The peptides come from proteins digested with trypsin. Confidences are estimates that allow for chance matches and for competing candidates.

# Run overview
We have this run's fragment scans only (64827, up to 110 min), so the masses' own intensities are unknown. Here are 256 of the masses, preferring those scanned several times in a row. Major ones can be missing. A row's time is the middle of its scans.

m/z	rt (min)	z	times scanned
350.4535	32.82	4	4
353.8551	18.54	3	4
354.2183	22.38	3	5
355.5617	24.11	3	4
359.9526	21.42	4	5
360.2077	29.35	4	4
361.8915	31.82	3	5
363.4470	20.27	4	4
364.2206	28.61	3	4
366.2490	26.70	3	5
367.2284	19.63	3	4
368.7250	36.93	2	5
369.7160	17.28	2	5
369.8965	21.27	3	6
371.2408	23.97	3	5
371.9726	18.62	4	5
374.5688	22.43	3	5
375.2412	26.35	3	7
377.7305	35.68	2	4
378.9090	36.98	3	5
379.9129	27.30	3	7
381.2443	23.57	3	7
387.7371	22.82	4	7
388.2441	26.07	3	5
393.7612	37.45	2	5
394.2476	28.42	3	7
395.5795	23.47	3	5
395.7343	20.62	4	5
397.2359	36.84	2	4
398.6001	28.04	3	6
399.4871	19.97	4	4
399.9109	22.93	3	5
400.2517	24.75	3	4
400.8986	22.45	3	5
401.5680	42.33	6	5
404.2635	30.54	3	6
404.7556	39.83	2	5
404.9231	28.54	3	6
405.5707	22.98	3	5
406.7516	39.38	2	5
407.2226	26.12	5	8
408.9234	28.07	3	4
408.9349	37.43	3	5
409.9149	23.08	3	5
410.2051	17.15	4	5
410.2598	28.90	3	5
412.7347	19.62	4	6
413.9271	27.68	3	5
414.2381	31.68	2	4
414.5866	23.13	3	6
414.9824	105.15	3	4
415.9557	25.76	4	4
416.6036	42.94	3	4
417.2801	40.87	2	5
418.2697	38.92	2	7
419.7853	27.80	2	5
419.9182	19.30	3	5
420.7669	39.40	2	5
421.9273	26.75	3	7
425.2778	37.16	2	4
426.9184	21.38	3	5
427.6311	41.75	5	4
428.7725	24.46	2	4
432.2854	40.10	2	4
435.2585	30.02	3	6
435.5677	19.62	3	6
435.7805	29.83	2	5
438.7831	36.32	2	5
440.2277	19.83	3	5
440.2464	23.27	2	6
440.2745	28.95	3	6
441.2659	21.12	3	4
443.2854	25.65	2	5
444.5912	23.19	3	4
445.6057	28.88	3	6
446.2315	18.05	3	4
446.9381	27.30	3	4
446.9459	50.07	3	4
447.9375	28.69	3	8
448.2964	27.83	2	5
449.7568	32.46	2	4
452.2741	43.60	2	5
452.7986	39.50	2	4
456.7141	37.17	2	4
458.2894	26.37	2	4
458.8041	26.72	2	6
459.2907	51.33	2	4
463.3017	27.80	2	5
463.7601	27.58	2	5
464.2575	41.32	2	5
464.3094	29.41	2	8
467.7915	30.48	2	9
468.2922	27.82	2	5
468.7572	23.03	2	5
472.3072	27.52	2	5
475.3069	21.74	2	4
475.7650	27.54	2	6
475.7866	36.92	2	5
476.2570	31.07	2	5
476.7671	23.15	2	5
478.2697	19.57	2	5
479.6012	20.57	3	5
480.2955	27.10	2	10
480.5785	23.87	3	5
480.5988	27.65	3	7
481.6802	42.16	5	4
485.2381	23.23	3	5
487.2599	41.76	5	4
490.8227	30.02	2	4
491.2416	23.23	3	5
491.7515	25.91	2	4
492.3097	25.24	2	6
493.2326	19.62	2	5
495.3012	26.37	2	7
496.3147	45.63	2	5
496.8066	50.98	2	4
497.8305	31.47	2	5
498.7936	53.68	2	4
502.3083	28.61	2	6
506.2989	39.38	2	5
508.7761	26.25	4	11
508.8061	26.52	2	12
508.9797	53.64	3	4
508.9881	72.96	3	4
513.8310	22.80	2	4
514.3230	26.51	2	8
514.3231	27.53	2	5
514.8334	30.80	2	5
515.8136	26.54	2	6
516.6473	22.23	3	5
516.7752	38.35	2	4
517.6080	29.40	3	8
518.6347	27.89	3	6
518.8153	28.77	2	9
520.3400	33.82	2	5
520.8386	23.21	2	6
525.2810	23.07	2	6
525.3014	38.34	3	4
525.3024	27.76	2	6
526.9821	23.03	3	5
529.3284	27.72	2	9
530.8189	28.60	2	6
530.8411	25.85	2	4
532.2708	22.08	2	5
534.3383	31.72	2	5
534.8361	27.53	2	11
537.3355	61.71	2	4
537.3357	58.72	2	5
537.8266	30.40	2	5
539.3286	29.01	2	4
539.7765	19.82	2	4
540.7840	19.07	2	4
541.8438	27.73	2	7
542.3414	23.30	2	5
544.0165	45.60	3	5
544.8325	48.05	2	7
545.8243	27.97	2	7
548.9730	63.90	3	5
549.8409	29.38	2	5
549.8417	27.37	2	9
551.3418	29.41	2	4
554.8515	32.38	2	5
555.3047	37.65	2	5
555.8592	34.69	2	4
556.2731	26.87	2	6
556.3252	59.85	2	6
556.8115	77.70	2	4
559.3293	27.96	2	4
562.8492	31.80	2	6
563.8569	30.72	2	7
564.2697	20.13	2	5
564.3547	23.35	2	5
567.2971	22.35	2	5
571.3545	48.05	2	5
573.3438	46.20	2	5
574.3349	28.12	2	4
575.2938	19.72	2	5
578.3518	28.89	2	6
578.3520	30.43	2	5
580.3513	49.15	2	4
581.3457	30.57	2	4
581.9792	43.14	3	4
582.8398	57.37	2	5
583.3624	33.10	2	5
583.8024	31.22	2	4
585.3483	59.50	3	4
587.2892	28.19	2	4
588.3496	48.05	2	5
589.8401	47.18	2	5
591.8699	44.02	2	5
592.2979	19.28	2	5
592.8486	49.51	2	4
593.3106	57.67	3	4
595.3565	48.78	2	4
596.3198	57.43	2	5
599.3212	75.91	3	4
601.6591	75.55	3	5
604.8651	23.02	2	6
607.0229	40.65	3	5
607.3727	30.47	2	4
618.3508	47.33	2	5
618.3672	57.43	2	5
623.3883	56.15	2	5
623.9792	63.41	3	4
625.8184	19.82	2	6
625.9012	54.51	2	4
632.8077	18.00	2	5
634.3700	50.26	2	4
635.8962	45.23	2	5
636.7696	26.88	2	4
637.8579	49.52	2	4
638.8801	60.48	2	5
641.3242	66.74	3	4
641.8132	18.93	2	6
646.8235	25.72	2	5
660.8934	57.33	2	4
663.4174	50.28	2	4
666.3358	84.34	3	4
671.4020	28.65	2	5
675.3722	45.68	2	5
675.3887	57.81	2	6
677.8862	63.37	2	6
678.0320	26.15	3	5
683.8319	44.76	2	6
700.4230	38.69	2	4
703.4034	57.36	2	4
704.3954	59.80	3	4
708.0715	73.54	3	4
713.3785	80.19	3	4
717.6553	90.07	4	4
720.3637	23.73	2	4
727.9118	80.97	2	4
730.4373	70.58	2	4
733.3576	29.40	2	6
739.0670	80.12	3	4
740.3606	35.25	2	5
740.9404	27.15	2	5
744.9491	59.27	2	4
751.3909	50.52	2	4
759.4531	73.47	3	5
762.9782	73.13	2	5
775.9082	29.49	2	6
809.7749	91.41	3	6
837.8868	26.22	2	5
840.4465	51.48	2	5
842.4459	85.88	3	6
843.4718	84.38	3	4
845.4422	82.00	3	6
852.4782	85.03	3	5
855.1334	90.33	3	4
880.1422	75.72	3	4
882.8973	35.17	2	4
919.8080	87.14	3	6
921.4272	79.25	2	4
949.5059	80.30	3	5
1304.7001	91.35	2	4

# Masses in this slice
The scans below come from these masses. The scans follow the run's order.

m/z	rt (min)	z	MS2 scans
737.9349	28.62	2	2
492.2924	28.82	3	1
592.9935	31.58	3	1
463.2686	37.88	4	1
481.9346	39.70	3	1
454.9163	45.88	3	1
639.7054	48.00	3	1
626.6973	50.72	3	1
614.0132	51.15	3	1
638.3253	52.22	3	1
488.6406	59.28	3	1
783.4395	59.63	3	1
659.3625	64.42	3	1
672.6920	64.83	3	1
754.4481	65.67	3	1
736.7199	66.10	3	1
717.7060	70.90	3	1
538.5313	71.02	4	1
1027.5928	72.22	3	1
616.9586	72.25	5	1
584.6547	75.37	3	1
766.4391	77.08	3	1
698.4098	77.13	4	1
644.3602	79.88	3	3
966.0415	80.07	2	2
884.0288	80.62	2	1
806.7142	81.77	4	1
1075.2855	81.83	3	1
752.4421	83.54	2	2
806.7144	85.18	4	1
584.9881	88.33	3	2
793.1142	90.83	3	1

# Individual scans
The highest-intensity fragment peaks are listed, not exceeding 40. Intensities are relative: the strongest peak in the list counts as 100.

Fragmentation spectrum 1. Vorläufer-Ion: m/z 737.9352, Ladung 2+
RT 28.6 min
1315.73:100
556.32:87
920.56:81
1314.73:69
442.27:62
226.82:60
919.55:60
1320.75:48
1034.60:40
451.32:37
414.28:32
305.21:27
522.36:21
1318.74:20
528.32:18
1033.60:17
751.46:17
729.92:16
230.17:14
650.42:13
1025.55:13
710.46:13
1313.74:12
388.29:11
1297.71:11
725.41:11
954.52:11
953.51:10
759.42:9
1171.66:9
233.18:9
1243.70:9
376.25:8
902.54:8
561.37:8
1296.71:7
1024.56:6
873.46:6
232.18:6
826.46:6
Peak labels: 451.32 y1 +K[TMTpro], 522.36 y2 +A, 650.42 y3 +Q, 751.46 y4 +T, 919.55 y6 +PA, 1033.60 y7 +N, 442.27 b1 +[TMTpro]-H, 556.32 b2 +N, 953.51 b6, 1024.56 b7 +A, 414.28 a1, 528.32 a2, 305.21 intact tag, 954.52 b6 M+1
Interpretation: [TMTpro]-HNPATQAK[TMTpro] (almost certain)

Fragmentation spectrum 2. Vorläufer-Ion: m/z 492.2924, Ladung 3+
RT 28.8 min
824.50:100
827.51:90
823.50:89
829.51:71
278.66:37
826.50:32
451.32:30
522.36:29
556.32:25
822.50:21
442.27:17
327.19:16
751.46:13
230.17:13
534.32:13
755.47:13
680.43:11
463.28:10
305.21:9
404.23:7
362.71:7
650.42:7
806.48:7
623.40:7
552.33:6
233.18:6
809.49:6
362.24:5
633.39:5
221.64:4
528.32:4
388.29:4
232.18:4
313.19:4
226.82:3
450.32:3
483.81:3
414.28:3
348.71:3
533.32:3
The same neutral mass as scan 1, at another charge and at about the same time. The peaks in common include that scan's b1, b2, y1, y2, y3 and y4.
Peak labels: 451.32 y1 +K[TMTpro], 522.36 y2 +A, 650.42 y3 +Q, 751.46 y4 +T, 822.50 y5 +A, 442.27 b1 +[TMTpro]-H, 221.64 b1^2, 556.32 b2 +N, 278.66 b2^2, 327.19 b3^2 +P, 362.71 b4^2 +A, 633.39 y3-NH3, 404.23 b5-H2O^2, 414.28 a1, 528.32 a2, 305.21 intact tag
Interpretation: [TMTpro]-HNPATQAK[TMTpro] (almost certain)

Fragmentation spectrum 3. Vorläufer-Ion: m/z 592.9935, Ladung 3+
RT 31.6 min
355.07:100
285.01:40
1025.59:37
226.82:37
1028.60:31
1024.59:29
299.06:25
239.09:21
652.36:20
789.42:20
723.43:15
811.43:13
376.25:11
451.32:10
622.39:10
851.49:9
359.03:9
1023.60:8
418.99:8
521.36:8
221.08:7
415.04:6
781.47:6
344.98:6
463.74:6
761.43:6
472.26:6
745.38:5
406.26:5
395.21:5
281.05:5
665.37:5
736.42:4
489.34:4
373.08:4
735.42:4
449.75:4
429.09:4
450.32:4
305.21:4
Peak labels: 451.32 y1 +K[TMTpro], 622.39 y3 +GN, 723.43 y4 +T, 851.49 y5 +Q, 652.36 b3 +[TMTpro]-FAE, 789.42 b4 +H, 395.21 b4^2, 463.74 b5^2 +H, 761.43 a4, 305.21 intact tag
Interpretation: [TMTpro]-FAEHHQTGNK[TMTpro] (almost certain)

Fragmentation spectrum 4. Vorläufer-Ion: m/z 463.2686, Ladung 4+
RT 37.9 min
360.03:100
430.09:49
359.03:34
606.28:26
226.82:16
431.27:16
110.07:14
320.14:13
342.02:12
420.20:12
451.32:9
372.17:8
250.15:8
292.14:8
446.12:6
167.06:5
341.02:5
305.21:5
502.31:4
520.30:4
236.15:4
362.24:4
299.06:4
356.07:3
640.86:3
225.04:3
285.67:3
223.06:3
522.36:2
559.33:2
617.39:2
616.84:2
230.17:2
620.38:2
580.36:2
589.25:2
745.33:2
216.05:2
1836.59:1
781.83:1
Peak labels: 502.31 y6^2, 559.33 y7^2 +N, 640.86 y8^2 +Y, 362.24 b1 +[TMTpro]-G, 250.15 b2^2 +H, 285.67 b3^2 +A, 110.07 imm. H, 305.21 intact tag
Interpretation: [TMTpro]-GHAYNPVAEK[TMTpro]R (highly likely)

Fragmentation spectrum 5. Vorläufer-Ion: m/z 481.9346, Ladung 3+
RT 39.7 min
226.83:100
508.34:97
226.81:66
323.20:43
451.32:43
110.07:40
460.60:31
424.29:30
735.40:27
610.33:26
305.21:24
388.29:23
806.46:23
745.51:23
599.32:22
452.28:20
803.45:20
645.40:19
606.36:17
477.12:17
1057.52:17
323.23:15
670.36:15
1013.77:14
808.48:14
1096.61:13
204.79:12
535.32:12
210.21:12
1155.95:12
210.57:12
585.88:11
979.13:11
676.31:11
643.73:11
Peak labels: 451.32 y1 +K[TMTpro], 508.34 y2 +G, 645.40 y3 +H, 323.20 y3^2, 452.28 b1 +[TMTpro]-F, 599.32 b2 +M[Oxidation], 670.36 b3 +A, 535.32 b2-CH4SO, 606.36 b3-CH4SO, 735.40 b4-CH4SO, 424.29 a1, 460.60 precursor-CH4SO^3, 110.07 imm. H, 305.21 intact tag
Interpretation: [TMTpro]-FM[Oxidation]AEHGK[TMTpro] (almost certain)

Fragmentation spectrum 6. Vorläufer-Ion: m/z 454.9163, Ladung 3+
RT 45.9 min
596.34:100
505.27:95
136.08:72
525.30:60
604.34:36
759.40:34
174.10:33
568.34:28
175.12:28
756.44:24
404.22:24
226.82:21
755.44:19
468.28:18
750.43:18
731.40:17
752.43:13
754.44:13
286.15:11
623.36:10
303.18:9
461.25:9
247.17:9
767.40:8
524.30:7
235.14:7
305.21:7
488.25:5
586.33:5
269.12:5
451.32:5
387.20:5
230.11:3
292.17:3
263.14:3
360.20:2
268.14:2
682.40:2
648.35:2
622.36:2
Peak labels: 175.12 y1 +R, 303.18 y2 +Q, 404.22 y3 +T, 505.27 y4 +T, 604.34 y5 +V, 767.40 y6 +Y, 468.28 b1 +[TMTpro]-Y, 525.30 b2 +G, 596.34 b3 +A, 759.40 b4 +Y, 286.15 y2-NH3, 387.20 y3-NH3, 488.25 y4-NH3, 586.33 y5-H2O, 568.34 a3, 731.40 a4, 230.11 int. TQ, 235.14 int. YV-CO, 263.14 int. YV, 136.08 imm. Y, 305.21 intact tag
Interpretation: [TMTpro]-YGAYVTTQR (almost certain)

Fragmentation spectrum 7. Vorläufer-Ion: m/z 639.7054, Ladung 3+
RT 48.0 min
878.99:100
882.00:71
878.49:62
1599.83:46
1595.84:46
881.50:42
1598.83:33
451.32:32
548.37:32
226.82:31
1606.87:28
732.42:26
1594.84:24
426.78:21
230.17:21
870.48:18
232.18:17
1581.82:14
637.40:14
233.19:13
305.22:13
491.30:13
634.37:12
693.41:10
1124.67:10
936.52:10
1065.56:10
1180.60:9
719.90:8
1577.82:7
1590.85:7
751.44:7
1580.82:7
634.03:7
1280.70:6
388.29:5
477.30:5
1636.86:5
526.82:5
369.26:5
Peak labels: 451.32 y1 +K[TMTpro], 637.40 y2 +W, 751.44 y3 +N, 936.52 y6 +AGG, 1065.56 y7 +E, 1180.60 y8 +D, 369.26 b1^2 +[TMTpro]-K[TMTpro], 426.78 b2^2 +D, 491.30 b3^2 +E, 526.82 b4^2 +A, 1280.70 b7 +GGN, 634.03 precursor-NH3^3, 305.22 intact tag, 634.37 precursor-NH3^3 M+1
Interpretation: [TMTpro]-K[TMTpro]DEAGGNWK[TMTpro] (almost certain)

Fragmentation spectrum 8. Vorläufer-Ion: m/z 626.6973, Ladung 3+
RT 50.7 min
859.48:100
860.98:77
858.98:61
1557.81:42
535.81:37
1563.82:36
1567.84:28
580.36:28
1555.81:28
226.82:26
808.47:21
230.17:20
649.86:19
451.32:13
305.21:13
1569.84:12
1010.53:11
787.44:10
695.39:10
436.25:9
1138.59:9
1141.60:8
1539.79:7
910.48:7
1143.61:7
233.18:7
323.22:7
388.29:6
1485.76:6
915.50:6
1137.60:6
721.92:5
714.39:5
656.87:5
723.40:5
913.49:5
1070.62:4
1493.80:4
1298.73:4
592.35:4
Peak labels: 451.32 y1 +K[TMTpro], 580.36 y2 +E, 695.39 y3 +D, 808.47 y4 +L, 1010.53 y6 +SD, 721.92 y7^2 +K[TMTpro], 436.25 b1 +[TMTpro]-M, 1070.62 b4 +K[TMTpro]SD, 535.81 b4^2, 592.35 b5^2 +L, 1298.73 b6 +D, 649.86 b6^2, 714.39 b7^2 +E, 305.21 intact tag
Interpretation: [TMTpro]-MK[TMTpro]SDLDEK[TMTpro] (almost certain)

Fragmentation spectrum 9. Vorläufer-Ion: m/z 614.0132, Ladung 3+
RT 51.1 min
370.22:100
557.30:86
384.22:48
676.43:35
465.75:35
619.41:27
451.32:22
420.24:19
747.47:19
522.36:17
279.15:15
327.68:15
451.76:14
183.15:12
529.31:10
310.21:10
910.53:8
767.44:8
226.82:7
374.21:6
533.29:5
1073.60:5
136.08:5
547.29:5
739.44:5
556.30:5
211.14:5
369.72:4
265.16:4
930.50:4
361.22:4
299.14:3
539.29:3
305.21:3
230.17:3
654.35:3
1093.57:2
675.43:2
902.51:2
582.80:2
Peak labels: 451.32 y1 +K[TMTpro], 522.36 y2 +A, 619.41 y3 +P, 310.21 y3^2, 676.43 y4 +G, 747.47 y5 +A, 910.53 y6 +Y, 1073.60 y7 +Y, 420.24 b1 +[TMTpro]-D, 557.30 b2 +H, 279.15 b2^2, 654.35 b3 +P, 327.68 b3^2, 767.44 b4 +I, 384.22 b4^2, 930.50 b5 +Y, 465.75 b5^2, 1093.57 b6 +Y, 547.29 b6^2, 582.80 b7^2 +A, 539.29 b2-H2O, 529.31 a2, 739.44 a4, 902.51 a5, 183.15 int. PI-CO, 211.14 int. PI, 374.21 int. PIY, 136.08 imm. Y, 305.21 intact tag
Interpretation: [TMTpro]-DHPIYYAGPAK[TMTpro] (almost certain)

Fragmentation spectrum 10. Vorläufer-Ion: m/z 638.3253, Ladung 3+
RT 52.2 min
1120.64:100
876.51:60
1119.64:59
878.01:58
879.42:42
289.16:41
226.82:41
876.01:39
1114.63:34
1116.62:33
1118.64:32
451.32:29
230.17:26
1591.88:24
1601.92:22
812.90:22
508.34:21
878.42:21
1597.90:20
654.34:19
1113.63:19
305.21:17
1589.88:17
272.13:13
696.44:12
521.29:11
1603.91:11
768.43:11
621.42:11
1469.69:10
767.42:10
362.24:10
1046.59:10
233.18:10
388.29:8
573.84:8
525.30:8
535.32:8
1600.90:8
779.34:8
Peak labels: 289.16 y2 +NR, 779.34 y6, 535.32 b2 +[TMTpro]-VM, 812.90 b11^2, 272.13 y2-NH3, 1116.62 b7-H2O, 305.21 intact tag
Interpretation: [TMTpro]-VMNSRLEFNNDNR (highly likely)

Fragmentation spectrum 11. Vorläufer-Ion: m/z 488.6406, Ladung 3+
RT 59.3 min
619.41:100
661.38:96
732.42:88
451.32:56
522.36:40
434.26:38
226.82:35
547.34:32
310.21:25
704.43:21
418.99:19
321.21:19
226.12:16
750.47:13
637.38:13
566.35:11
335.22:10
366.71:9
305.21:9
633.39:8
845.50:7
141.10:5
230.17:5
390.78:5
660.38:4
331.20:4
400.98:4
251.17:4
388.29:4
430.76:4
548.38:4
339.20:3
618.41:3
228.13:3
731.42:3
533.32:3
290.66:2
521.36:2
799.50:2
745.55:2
Peak labels: 451.32 y1 +K[TMTpro], 522.36 y2 +A, 619.41 y3 +P, 310.21 y3^2, 434.26 b1 +[TMTpro]-E, 547.34 b2 +L, 661.38 b3 +N, 732.42 b4 +A, 845.50 b5 +I, 633.39 a3, 704.43 a4, 228.13 int. LN, 305.21 intact tag
Interpretation: [TMTpro]-ELNAIPAK[TMTpro] (almost certain)

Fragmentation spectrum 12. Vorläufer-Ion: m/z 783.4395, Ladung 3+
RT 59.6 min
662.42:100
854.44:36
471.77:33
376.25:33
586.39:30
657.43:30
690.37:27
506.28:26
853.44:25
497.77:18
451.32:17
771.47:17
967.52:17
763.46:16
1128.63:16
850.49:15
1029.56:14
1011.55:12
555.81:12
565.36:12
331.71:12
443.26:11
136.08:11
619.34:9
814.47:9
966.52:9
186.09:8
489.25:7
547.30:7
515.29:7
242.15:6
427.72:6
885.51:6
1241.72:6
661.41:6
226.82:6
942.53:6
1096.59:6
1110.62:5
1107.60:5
Peak labels: 451.32 y1 +K[TMTpro], 565.36 y2 +N, 662.42 y3 +P, 331.71 y3^2, 763.46 y4 +T, 850.49 y5 +S, 1107.60 y7 +EQ, 376.25 b1 +[TMTpro]-A, 586.39 b3 +PL, 657.43 b4 +A, 771.47 b5 +N, 885.51 b6 +N, 942.53 b7 +G, 1029.56 b8 +S, 1128.63 b9 +V, 1241.72 b10 +L, 1011.55 b8-H2O, 1110.62 b9-H2O, 186.09 int. AN
Interpretation: [TMTpro]-APLANNGSVLEQSTPNK[TMTpro] (almost certain)

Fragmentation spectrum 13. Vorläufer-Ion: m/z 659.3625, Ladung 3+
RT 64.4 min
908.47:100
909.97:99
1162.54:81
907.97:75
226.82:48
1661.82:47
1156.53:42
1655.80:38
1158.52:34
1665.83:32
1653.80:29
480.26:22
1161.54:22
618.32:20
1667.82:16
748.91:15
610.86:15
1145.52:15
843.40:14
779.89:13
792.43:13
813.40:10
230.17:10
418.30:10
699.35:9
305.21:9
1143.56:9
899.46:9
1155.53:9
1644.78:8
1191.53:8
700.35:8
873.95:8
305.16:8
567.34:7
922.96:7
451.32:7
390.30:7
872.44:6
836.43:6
Peak labels: 480.26 y4, 843.40 y7 +SFE, 779.89 y11^2, 418.30 b1 +[TMTpro]-I, 567.34 b5^2, 610.86 b6^2 +S, 748.91 b8^2 +FE, 792.43 b9^2 +S, 390.30 a1, 305.21 intact tag
Interpretation: [TMTpro]-IK[TMTpro]D[Dehydrated]GESFESAFR (less likely) / [TMTpro]-IK[TMTpro]DGE[Dehydrated]SFESAFR (less likely)

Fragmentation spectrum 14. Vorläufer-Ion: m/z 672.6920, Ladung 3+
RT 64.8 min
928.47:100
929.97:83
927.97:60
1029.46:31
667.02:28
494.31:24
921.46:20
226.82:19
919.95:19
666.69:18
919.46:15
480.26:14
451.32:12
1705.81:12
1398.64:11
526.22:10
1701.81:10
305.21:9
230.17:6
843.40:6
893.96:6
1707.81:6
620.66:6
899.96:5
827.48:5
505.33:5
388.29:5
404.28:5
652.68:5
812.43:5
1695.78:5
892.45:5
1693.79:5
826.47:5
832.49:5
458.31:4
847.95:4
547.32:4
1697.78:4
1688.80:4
Peak labels: 480.26 y4, 843.40 y7 +SFE, 1029.46 y9 +GE, 494.31 b3^2 +[TMTpro]-IK[TMTpro]D[Cation:Na], 812.43 b9^2, 847.95 b10^2 +A, 666.69 precursor-H2O^3, 667.02 precursor-NH3^3, 305.21 intact tag
Interpretation: [TMTpro]-IK[TMTpro]DGESFESAFR with a sodium ion in place of a proton (+21.982 Da) (unlocalised) (highly likely)

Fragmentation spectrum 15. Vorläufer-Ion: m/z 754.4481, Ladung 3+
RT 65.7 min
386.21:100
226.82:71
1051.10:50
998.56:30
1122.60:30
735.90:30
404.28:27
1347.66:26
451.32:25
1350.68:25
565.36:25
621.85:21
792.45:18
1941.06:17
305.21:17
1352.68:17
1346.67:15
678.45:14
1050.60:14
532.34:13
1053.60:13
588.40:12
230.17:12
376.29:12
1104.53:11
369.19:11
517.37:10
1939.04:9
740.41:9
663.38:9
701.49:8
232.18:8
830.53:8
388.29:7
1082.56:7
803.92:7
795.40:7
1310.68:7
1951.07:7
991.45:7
Peak labels: 451.32 y1 +K[TMTpro], 565.36 y2 +N, 678.45 y3 +I, 621.85 b6^2, 735.90 b8^2 +VE, 792.45 b9^2 +I, 305.21 intact tag
Interpretation: [TMTpro]-GFK[TMTpro]EGDVEIINK[TMTpro] (highly likely)

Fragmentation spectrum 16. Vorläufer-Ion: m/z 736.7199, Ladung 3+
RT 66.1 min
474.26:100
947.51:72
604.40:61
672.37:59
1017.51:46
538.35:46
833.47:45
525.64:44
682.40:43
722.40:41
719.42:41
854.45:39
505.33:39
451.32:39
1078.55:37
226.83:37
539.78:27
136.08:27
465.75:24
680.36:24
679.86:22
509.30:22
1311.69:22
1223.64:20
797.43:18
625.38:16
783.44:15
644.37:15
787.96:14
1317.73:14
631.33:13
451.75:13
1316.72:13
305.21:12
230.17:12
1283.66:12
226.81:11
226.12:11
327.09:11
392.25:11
Peak labels: 451.32 y1 +K[TMTpro], 538.35 y2 +S, 625.38 y3 +S, 682.40 y4 +G, 797.43 y5 +D, 854.45 y6 +G, 1017.51 y7 +Y, 631.33 y9^2 +MI, 392.25 b1 +[TMTpro]-S, 505.33 b2 +L, 604.40 b3 +V, 719.42 b4 +D, 833.47 b5 +N, 947.51 b6 +N, 1078.55 b7 +M, 136.08 imm. Y, 305.21 intact tag
Interpretation: [TMTpro]-SLVDNNMIYGDGSSK[TMTpro] (almost certain)

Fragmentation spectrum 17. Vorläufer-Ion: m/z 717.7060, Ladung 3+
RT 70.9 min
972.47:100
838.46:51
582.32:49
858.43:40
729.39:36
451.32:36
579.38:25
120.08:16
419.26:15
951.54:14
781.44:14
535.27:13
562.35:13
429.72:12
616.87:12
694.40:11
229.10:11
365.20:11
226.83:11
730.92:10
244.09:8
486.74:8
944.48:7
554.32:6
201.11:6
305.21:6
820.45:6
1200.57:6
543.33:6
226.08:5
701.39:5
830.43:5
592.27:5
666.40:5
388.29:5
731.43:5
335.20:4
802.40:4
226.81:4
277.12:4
Peak labels: 451.32 y1 +K[TMTpro], 579.38 y2 +Q, 694.40 y3 +D, 781.44 y4 +S, 838.46 y5 +G, 951.54 y6 +I, 419.26 b1 +[TMTpro]-N, 582.32 b2 +Y, 729.39 b3 +F, 858.43 b4 +E, 972.47 b5 +N, 1200.57 b7 +PM, 562.35 y2-NH3, 820.45 y5-H2O, 554.32 a2, 701.39 a3, 830.43 a4, 944.48 a5, 201.11 int. PM-CO, 226.08 int. EN-H2O, 229.10 int. PM, 244.09 int. EN, 277.12 int. FE, 120.08 imm. F, 305.21 intact tag
Interpretation: [TMTpro]-NYFENPMIGSDQK[TMTpro] (almost certain)

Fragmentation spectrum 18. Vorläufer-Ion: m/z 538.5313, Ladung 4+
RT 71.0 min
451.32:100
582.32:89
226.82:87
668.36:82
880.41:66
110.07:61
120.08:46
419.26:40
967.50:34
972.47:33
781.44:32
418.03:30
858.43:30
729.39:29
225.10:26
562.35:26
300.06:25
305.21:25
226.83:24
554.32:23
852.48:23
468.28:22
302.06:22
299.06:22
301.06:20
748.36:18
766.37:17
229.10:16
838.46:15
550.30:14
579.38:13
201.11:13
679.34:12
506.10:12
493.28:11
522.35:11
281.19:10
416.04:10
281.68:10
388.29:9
The same neutral mass as scan 17, at another charge and at about the same time. Recurring here: that scan's b2, b3, b4, b5, y1, y2, y4 and y5.
Peak labels: 451.32 y1 +K[TMTpro], 579.38 y2 +Q, 781.44 y4 +SD, 838.46 y5 +G, 419.26 b1 +[TMTpro]-N, 582.32 b2 +Y, 729.39 b3 +F, 858.43 b4 +E, 972.47 b5 +N, 562.35 y2-NH3, 281.68 y2-NH3^2, 554.32 a2, 201.11 int. PM-CO, 229.10 int. PM, 120.08 imm. F, 305.21 intact tag
Interpretation: [TMTpro]-NYFENPMIGSDQK[TMTpro] (almost certain)

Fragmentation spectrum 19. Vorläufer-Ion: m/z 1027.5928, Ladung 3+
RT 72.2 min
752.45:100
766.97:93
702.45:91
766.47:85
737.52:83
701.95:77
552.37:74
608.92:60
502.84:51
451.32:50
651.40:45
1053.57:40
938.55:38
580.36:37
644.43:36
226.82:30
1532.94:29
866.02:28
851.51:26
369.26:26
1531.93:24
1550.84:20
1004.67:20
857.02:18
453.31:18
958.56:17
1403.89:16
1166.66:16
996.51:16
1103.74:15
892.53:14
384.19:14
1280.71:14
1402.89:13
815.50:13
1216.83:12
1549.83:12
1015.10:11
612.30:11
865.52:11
Peak labels: 451.32 y1 +K[TMTpro], 580.36 y2 +E, 651.40 y3 +A, 752.45 y4 +T, 851.51 y5 +V, 938.55 y6 +S, 1053.57 y7 +D, 1166.66 y8 +L, 1280.71 y9 +N, 1549.83 y12 +PTA, 737.52 b1 +[TMTpro]-K[TMTpro], 369.26 b1^2, 453.31 b3^2 +PA, 1004.67 b4 +V, 502.84 b4^2, 1103.74 b5 +V, 552.37 b5^2, 1216.83 b6 +L, 608.92 b6^2, 644.43 b7^2 +A, 1402.89 b8 +D, 701.95 b8^2, 1531.93 b9 +E, 766.47 b9^2, 865.52 b11^2 +PT, 892.53 b12-NH3^2, 384.19 int. PTAN, 612.30 int. PTANLD, 702.45 b8^2 M+1, 766.97 b9^2 M+1, 1403.89 b8 M+1, 1532.94 b9 M+1, 1550.84 y12 M+1
Interpretation: [TMTpro]-K[TMTpro]PAVVLADEPTANLDSVTAEK[TMTpro] (almost certain)

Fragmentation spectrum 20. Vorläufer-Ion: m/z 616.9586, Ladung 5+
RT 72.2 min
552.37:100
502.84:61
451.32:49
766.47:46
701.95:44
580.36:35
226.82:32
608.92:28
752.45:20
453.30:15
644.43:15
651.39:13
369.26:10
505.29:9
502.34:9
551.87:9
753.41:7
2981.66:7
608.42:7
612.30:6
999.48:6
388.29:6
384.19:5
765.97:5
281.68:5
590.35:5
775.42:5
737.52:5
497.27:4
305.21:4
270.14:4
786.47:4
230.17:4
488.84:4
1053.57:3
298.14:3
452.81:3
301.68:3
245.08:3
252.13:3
Same neutral mass as scan 19, in a different charge state and at about the same time. Shared peaks include scan 19's b7^2, b8^2, b9^2, y1, y2, y3, y4 and y7.
Peak labels: 451.32 y1 +K[TMTpro], 580.36 y2 +E, 651.39 y3 +A, 752.45 y4 +T, 1053.57 y7 +DSV, 775.42 y12^2, 737.52 b1 +[TMTpro]-K[TMTpro], 369.26 b1^2, 453.30 b3^2 +PA, 502.84 b4^2 +V, 552.37 b5^2 +V, 608.92 b6^2 +L, 644.43 b7^2 +A, 701.95 b8^2 +D, 766.47 b9^2 +E, 281.68 y2-H2O^2, 245.08 int. DE, 252.13 int. PTA-H2O, 270.14 int. PTA, 384.19 int. PTAN, 497.27 int. PTANL, 612.30 int. PTANLD, 305.21 intact tag
Interpretation: [TMTpro]-K[TMTpro]PAVVLADEPTANLDSVTAEK[TMTpro] (almost certain)

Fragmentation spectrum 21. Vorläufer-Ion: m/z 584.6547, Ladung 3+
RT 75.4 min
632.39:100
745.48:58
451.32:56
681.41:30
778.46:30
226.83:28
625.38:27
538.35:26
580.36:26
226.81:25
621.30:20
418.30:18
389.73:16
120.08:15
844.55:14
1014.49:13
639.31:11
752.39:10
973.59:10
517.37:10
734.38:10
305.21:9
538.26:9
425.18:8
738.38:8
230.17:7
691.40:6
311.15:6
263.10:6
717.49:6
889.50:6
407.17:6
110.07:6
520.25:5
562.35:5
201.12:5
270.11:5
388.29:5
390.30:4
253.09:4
Peak labels: 451.32 y1 +K[TMTpro], 538.35 y2 +S, 625.38 y3 +S, 253.09 b2 +HD, 425.18 b4 +AT, 538.26 b5 +I, 639.31 b6 +T, 752.39 b7 +L, 1014.49 b9 +FD, 407.17 b4-H2O, 520.25 b5-H2O, 621.30 b6-H2O, 311.15 b6-H2O^2, 734.38 b7-H2O, 110.07 imm. H, 120.08 imm. F, 305.21 intact tag
Interpretation: HDATITLFDLSSK[TMTpro] (almost certain)

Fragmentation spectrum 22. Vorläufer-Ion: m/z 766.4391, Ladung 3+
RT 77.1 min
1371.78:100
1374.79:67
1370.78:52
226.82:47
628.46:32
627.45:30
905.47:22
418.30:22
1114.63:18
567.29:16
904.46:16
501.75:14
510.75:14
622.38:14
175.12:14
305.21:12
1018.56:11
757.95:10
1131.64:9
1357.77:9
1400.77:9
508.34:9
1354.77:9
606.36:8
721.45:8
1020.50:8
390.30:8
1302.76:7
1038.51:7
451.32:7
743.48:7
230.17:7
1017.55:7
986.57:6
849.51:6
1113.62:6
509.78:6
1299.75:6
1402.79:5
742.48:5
Peak labels: 451.32 y1 +K[TMTpro], 508.34 y2 +G, 622.38 y3 +N, 721.45 y4 +V, 849.51 y5 +Q, 606.36 b3 +[TMTpro]-AMV, 1038.51 b7, 1020.50 b7-H2O, 305.21 intact tag
Interpretation: [TMTpro]-AMVEDSTLVVVQVNGK[TMTpro] (highly likely)
Probable co-eluting peptide: [TMTpro]-IQNEDLIILR, 2+, precursor 765.96. Ions: 175.12 y1, 627.45 y5, 742.48 y6, 904.46 b5, 1017.55 b6, 1113.62 y9

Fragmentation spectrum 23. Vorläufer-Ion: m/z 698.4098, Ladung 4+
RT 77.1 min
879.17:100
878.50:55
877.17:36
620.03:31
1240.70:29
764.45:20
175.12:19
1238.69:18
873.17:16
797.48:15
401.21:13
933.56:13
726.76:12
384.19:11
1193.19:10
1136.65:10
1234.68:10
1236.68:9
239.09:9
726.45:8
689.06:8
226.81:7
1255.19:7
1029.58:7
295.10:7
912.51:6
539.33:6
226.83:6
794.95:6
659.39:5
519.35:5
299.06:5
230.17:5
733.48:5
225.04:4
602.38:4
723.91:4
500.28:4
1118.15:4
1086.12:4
Peak labels: 175.12 y1 +R, 401.21 y3 +PE, 500.28 y4 +V, 726.45 y6 +LL, 912.51 y8 +GE, 794.95 y11^2 +DEK[TMTpro], 620.03 y13^3 +LR, 1029.58 y15^2 +AE, 1086.12 y16^2 +I, 1136.65 y17^2 +T, 1193.19 y18^2 +I, 519.35 b2 +[TMTpro]-TI, 733.48 b4 +TI, 933.56 b6 +AE, 659.39 b9^2 +LRD, 723.91 b10^2 +E, 689.06 b13^3 +K[TMTpro]GE, 726.76 b14^3 +L, 764.45 b15^3 +L, 797.48 b16^3 +V, 384.19 y3-NH3, 602.38 b3-H2O
Interpretation: [TMTpro]-TITIAELRDEK[TMTpro]GELLVPER (almost certain)

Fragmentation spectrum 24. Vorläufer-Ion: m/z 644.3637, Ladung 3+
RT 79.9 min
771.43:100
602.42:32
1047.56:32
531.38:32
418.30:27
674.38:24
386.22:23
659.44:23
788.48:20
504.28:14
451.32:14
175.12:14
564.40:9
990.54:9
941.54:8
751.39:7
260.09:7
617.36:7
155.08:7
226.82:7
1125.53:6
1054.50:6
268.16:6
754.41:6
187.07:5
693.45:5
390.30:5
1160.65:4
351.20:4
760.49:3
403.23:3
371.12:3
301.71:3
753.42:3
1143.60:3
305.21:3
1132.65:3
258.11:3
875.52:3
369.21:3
Peak labels: 175.12 y1 +R, 403.23 y3 +ID, 504.28 y4 +T, 617.36 y5 +I, 674.38 y6 +G, 771.43 y7 +P, 386.22 y7^2, 941.54 y9 +GL, 1143.60 y11 +SD, 418.30 b1 +[TMTpro]-L, 531.38 b2 +I, 602.42 b3 +A, 659.44 b4 +G, 788.48 b5 +E, 875.52 b6 +S, 990.54 b7 +D, 1047.56 b8 +G, 1160.65 b9 +L, 753.42 y7-H2O, 754.41 y7-NH3, 390.30 a1, 760.49 a5, 1132.65 a9, 155.08 int. PG, 187.07 int. GE, 258.11 int. AGE, 260.09 int. SDG, 268.16 int. GLP, 369.21 int. PGIT, 305.21 intact tag
Interpretation: [TMTpro]-LIAGESDGLPGITIDR (almost certain)

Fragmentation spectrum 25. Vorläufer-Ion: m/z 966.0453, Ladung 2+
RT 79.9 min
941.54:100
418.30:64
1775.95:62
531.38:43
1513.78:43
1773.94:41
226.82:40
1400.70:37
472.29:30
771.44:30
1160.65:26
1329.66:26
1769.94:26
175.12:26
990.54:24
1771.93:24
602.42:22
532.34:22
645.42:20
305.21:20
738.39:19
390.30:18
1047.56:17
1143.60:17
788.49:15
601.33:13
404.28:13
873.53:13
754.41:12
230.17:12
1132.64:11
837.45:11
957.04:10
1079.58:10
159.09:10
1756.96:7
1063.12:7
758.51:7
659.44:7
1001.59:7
The same neutral mass as scan 24, in a different charge state and at about the same time. Recurring here: that scan's b5, b7, b8, b9, y1, y7, y9 and y11.
Peak labels: 175.12 y1 +R, 771.44 y7, 941.54 y9 +GL, 1143.60 y11 +SD, 1329.66 y13 +GE, 1400.70 y14 +A, 1513.78 y15 +I, 418.30 b1 +[TMTpro]-L, 531.38 b2 +I, 602.42 b3 +A, 659.44 b4 +G, 788.49 b5 +E, 990.54 b7 +SD, 1047.56 b8 +G, 1160.65 b9 +L, 1756.96 b15, 754.41 y7-NH3, 390.30 a1, 957.04 precursor-H2O^2, 305.21 intact tag
Interpretation: [TMTpro]-LIAGESDGLPGITIDR (almost certain)

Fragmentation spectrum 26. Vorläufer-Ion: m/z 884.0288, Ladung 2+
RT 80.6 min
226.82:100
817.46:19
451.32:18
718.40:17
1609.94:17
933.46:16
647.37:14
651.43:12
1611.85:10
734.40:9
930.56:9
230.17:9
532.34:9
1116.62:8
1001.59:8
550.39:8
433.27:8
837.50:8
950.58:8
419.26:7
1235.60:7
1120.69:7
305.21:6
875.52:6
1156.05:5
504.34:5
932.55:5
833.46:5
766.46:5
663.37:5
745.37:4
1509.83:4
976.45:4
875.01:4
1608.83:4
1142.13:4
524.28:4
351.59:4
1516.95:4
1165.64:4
Peak labels: 451.32 y1 +K[TMTpro], 550.39 y2 +V, 651.43 y3 +T, 766.46 y4 +D, 837.50 y5 +A, 950.58 y6 +L, 1120.69 y8 +AV, 419.26 b1 +[TMTpro]-N, 532.34 b2 +L, 647.37 b3 +D, 718.40 b4 +A, 817.46 b5 +V, 930.56 b6 +L, 1001.59 b7 +A, 1116.62 b8 +D, 504.34 a2, 875.01 precursor-H2O^2, 875.52 precursor-NH3^2, 305.21 intact tag
Interpretation: [TMTpro]-NLDAVLADTVK[TMTpro] (almost certain)

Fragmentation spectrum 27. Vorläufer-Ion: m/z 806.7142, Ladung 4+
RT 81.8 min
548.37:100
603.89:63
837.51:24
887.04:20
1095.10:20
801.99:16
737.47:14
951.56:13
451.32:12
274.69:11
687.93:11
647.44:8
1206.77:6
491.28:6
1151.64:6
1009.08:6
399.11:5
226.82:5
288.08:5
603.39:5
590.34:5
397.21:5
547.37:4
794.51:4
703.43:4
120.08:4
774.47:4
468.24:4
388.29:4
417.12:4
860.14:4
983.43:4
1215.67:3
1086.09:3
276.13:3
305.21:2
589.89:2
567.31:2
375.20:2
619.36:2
Peak labels: 451.32 y1 +K[TMTpro], 548.37 y2 +P, 274.69 y2^2, 647.44 y3 +V, 794.51 y4 +F, 491.28 b2 +[TMTpro]-AD, 590.34 b3 +V, 703.43 b4 +L, 774.47 b5 +A, 1206.77 b6 +K[TMTpro], 603.89 b6^2, 687.93 b8^2 +PA, 737.47 b9^2 +V, 801.99 b10^2 +E, 837.51 b11^2 +A, 887.04 b12^2 +V, 951.56 b13^2 +E, 1009.08 b14^2 +N[Deamidated], 1095.10 b16^2 +GD, 1151.64 b17^2 +I, 1215.67 b18^2 +Q, 1086.09 b16-H2O^2, 276.13 int. QF, 288.08 int. N[Deamidated]GD, 375.20 int. QFV, 397.21 int. PAVE, 417.12 int. EN[Deamidated]GD, 468.24 int. PAVEA, 567.31 int. PAVEAV, 120.08 imm. F, 305.21 intact tag
Interpretation: [TMTpro]-ADVLAK[TMTpro]PAVEAVEN[Deamidated]GDIQFVPK[TMTpro] (almost certain)

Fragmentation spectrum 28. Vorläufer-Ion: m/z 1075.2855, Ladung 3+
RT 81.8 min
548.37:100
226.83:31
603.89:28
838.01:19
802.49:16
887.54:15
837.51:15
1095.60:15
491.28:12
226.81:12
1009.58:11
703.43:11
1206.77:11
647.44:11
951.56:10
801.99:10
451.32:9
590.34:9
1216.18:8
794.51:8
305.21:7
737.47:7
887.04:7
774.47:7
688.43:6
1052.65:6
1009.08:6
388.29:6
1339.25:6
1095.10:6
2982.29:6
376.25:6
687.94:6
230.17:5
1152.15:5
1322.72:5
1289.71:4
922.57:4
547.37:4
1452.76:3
The same neutral mass as scan 27, in a different charge state and at about the same time. Recurring here: that scan's b12^2, b13^2, b14^2, b16^2, y1, y2, y3 and y4.
Peak labels: 451.32 y1 +K[TMTpro], 548.37 y2 +P, 647.44 y3 +V, 794.51 y4 +F, 922.57 y5 +Q, 1322.72 y9, 376.25 b1 +[TMTpro]-A, 491.28 b2 +D, 590.34 b3 +V, 703.43 b4 +L, 774.47 b5 +A, 1206.77 b6 +K[TMTpro], 603.89 b6^2, 687.94 b8^2 +PA, 737.47 b9^2 +V, 801.99 b10^2 +E, 837.51 b11^2 +A, 887.04 b12^2 +V, 951.56 b13^2 +E, 1009.08 b14^2 +N[Deamidated], 1095.10 b16^2 +GD, 305.21 intact tag, 688.43 b8^2 M+1, 802.49 b10^2 M+1, 838.01 b11^2 M+1, 1009.58 b14^2 M+1, 1095.60 b16^2 M+1
Interpretation: [TMTpro]-ADVLAK[TMTpro]PAVEAVEN[Deamidated]GDIQFVPK[TMTpro] (almost certain)

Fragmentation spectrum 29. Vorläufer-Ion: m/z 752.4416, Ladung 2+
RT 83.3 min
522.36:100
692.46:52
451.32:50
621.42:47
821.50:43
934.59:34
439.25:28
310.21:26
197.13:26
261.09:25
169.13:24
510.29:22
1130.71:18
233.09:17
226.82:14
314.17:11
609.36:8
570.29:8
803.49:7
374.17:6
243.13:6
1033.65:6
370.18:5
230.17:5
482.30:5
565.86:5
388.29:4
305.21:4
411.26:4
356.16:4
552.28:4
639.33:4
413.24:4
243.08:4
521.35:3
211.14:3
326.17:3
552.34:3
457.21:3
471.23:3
Peak labels: nothing assigned
Interpretation: no reliable match

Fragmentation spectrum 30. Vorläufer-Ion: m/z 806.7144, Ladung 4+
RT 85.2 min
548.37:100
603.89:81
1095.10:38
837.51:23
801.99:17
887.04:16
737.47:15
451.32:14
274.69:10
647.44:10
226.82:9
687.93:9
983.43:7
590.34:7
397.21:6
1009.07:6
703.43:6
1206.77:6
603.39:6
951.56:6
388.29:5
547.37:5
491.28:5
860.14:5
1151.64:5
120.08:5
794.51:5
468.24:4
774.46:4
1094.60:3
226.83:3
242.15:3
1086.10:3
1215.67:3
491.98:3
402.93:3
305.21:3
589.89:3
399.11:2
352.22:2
Same precursor as scan 27, but 3 min later. Shared peaks include that scan's b16^2, b17^2, b18^2, y1, y2, y2^2, y3 and y4.
Peak labels: 451.32 y1 +K[TMTpro], 548.37 y2 +P, 274.69 y2^2, 647.44 y3 +V, 794.51 y4 +F, 491.28 b2 +[TMTpro]-AD, 590.34 b3 +V, 703.43 b4 +L, 774.46 b5 +A, 1206.77 b6 +K[TMTpro], 603.89 b6^2, 687.93 b8^2 +PA, 737.47 b9^2 +V, 801.99 b10^2 +E, 837.51 b11^2 +A, 887.04 b12^2 +V, 951.56 b13^2 +E, 1009.07 b14^2 +N[Deamidated], 1095.10 b16^2 +GD, 1151.64 b17^2 +I, 1215.67 b18^2 +Q, 1086.10 b16-H2O^2, 242.15 int. IQ, 397.21 int. PAVE, 468.24 int. PAVEA, 120.08 imm. F, 305.21 intact tag
Interpretation: [TMTpro]-ADVLAK[TMTpro]PAVEAVEN[Deamidated]GDIQFVPK[TMTpro] (almost certain)

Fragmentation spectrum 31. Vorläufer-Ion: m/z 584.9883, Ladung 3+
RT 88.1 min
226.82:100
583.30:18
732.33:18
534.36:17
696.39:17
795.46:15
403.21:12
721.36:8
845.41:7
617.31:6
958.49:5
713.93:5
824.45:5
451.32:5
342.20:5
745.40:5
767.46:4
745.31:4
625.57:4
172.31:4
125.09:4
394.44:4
Peak labels: 403.21 y3 +MPR, 617.31 y5 +VD, 732.33 y6 +D, 845.41 y7 +L, 958.49 y8 +L, 583.30 b2 +[TMTpro]-YD, 696.39 b3 +L, 795.46 b4 +V, 767.46 a4, 342.20 int. LLD
Interpretation: [TMTpro]-YDLVLLDVDMPR (about even) / [TMTpro]-YDLVILDVDMPR (about even)

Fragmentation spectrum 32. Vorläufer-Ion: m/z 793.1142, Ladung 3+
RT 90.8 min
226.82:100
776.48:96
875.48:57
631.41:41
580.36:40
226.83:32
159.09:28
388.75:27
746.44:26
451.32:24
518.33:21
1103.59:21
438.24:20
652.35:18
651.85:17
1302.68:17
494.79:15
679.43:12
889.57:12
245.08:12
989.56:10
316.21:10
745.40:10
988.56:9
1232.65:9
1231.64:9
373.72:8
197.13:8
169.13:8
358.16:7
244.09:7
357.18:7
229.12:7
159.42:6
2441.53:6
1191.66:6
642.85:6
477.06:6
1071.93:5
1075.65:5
Peak labels: 451.32 y1 +K[TMTpro], 580.36 y2 +E, 679.43 y3 +V, 776.48 y4 +P, 388.75 y4^2, 889.57 y5 +L, 1075.65 y6 +W, 518.33 b2 +[TMTpro]-NV, 631.41 b3 +L, 746.44 b4 +D, 875.48 b5 +E, 988.56 b6 +L, 1103.59 b7 +D, 1231.64 b8 +Q, 1302.68 b9 +A, 169.13 int. PV-CO, 197.13 int. PV, 229.12 int. LD, 244.09 int. DQ, 245.08 int. DE, 357.18 int. LDQ, 358.16 int. LDE, 159.09 imm. W, 989.56 b6 M+1, 1232.65 b8 M+1
Interpretation: [TMTpro]-NVLDELDQAWLPVEK[TMTpro] (almost certain)

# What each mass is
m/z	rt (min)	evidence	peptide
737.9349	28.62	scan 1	[TMTpro]-HNPATQAK[TMTpro]
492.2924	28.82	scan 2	[TMTpro]-HNPATQAK[TMTpro]
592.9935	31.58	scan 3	[TMTpro]-FAEHHQTGNK[TMTpro]
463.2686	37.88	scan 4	[TMTpro]-GHAYNPVAEK[TMTpro]R
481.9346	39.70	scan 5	[TMTpro]-FM[Oxidation]AEHGK[TMTpro]
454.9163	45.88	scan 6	[TMTpro]-YGAYVTTQR
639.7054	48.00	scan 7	[TMTpro]-K[TMTpro]DEAGGNWK[TMTpro]
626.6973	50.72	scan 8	[TMTpro]-MK[TMTpro]SDLDEK[TMTpro]
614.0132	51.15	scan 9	[TMTpro]-DHPIYYAGPAK[TMTpro]
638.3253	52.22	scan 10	[TMTpro]-VMNSRLEFNNDNR
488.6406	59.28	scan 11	[TMTpro]-ELNAIPAK[TMTpro]
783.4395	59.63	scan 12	[TMTpro]-APLANNGSVLEQSTPNK[TMTpro]
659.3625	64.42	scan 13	[TMTpro]-IK[TMTpro]D[Dehydrated]GESFESAFR (only a guess)
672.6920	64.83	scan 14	[TMTpro]-IK[TMTpro]DGESFESAFR, carrying a sodium ion in place of a proton (+21.982 Da) at an undetermined site
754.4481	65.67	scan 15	[TMTpro]-GFK[TMTpro]EGDVEIINK[TMTpro]
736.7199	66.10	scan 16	[TMTpro]-SLVDNNMIYGDGSSK[TMTpro]
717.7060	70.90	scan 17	[TMTpro]-NYFENPMIGSDQK[TMTpro]
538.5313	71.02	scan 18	[TMTpro]-NYFENPMIGSDQK[TMTpro]
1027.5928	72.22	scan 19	[TMTpro]-K[TMTpro]PAVVLADEPTANLDSVTAEK[TMTpro]
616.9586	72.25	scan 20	[TMTpro]-K[TMTpro]PAVVLADEPTANLDSVTAEK[TMTpro]
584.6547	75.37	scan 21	HDATITLFDLSSK[TMTpro]
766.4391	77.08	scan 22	[TMTpro]-AMVEDSTLVVVQVNGK[TMTpro]
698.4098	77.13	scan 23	[TMTpro]-TITIAELRDEK[TMTpro]GELLVPER
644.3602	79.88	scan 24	[TMTpro]-LIAGESDGLPGITIDR
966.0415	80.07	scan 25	[TMTpro]-LIAGESDGLPGITIDR
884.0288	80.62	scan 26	[TMTpro]-NLDAVLADTVK[TMTpro]
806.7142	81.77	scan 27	[TMTpro]-ADVLAK[TMTpro]PAVEAVEN[Deamidated]GDIQFVPK[TMTpro]
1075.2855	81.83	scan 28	[TMTpro]-ADVLAK[TMTpro]PAVEAVEN[Deamidated]GDIQFVPK[TMTpro]
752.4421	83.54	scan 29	no label
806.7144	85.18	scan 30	[TMTpro]-ADVLAK[TMTpro]PAVEAVEN[Deamidated]GDIQFVPK[TMTpro]
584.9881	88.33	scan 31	[TMTpro]-YDLVLLDVDMPR (I or L uncertain)
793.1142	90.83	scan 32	[TMTpro]-NVLDELDQAWLPVEK[TMTpro]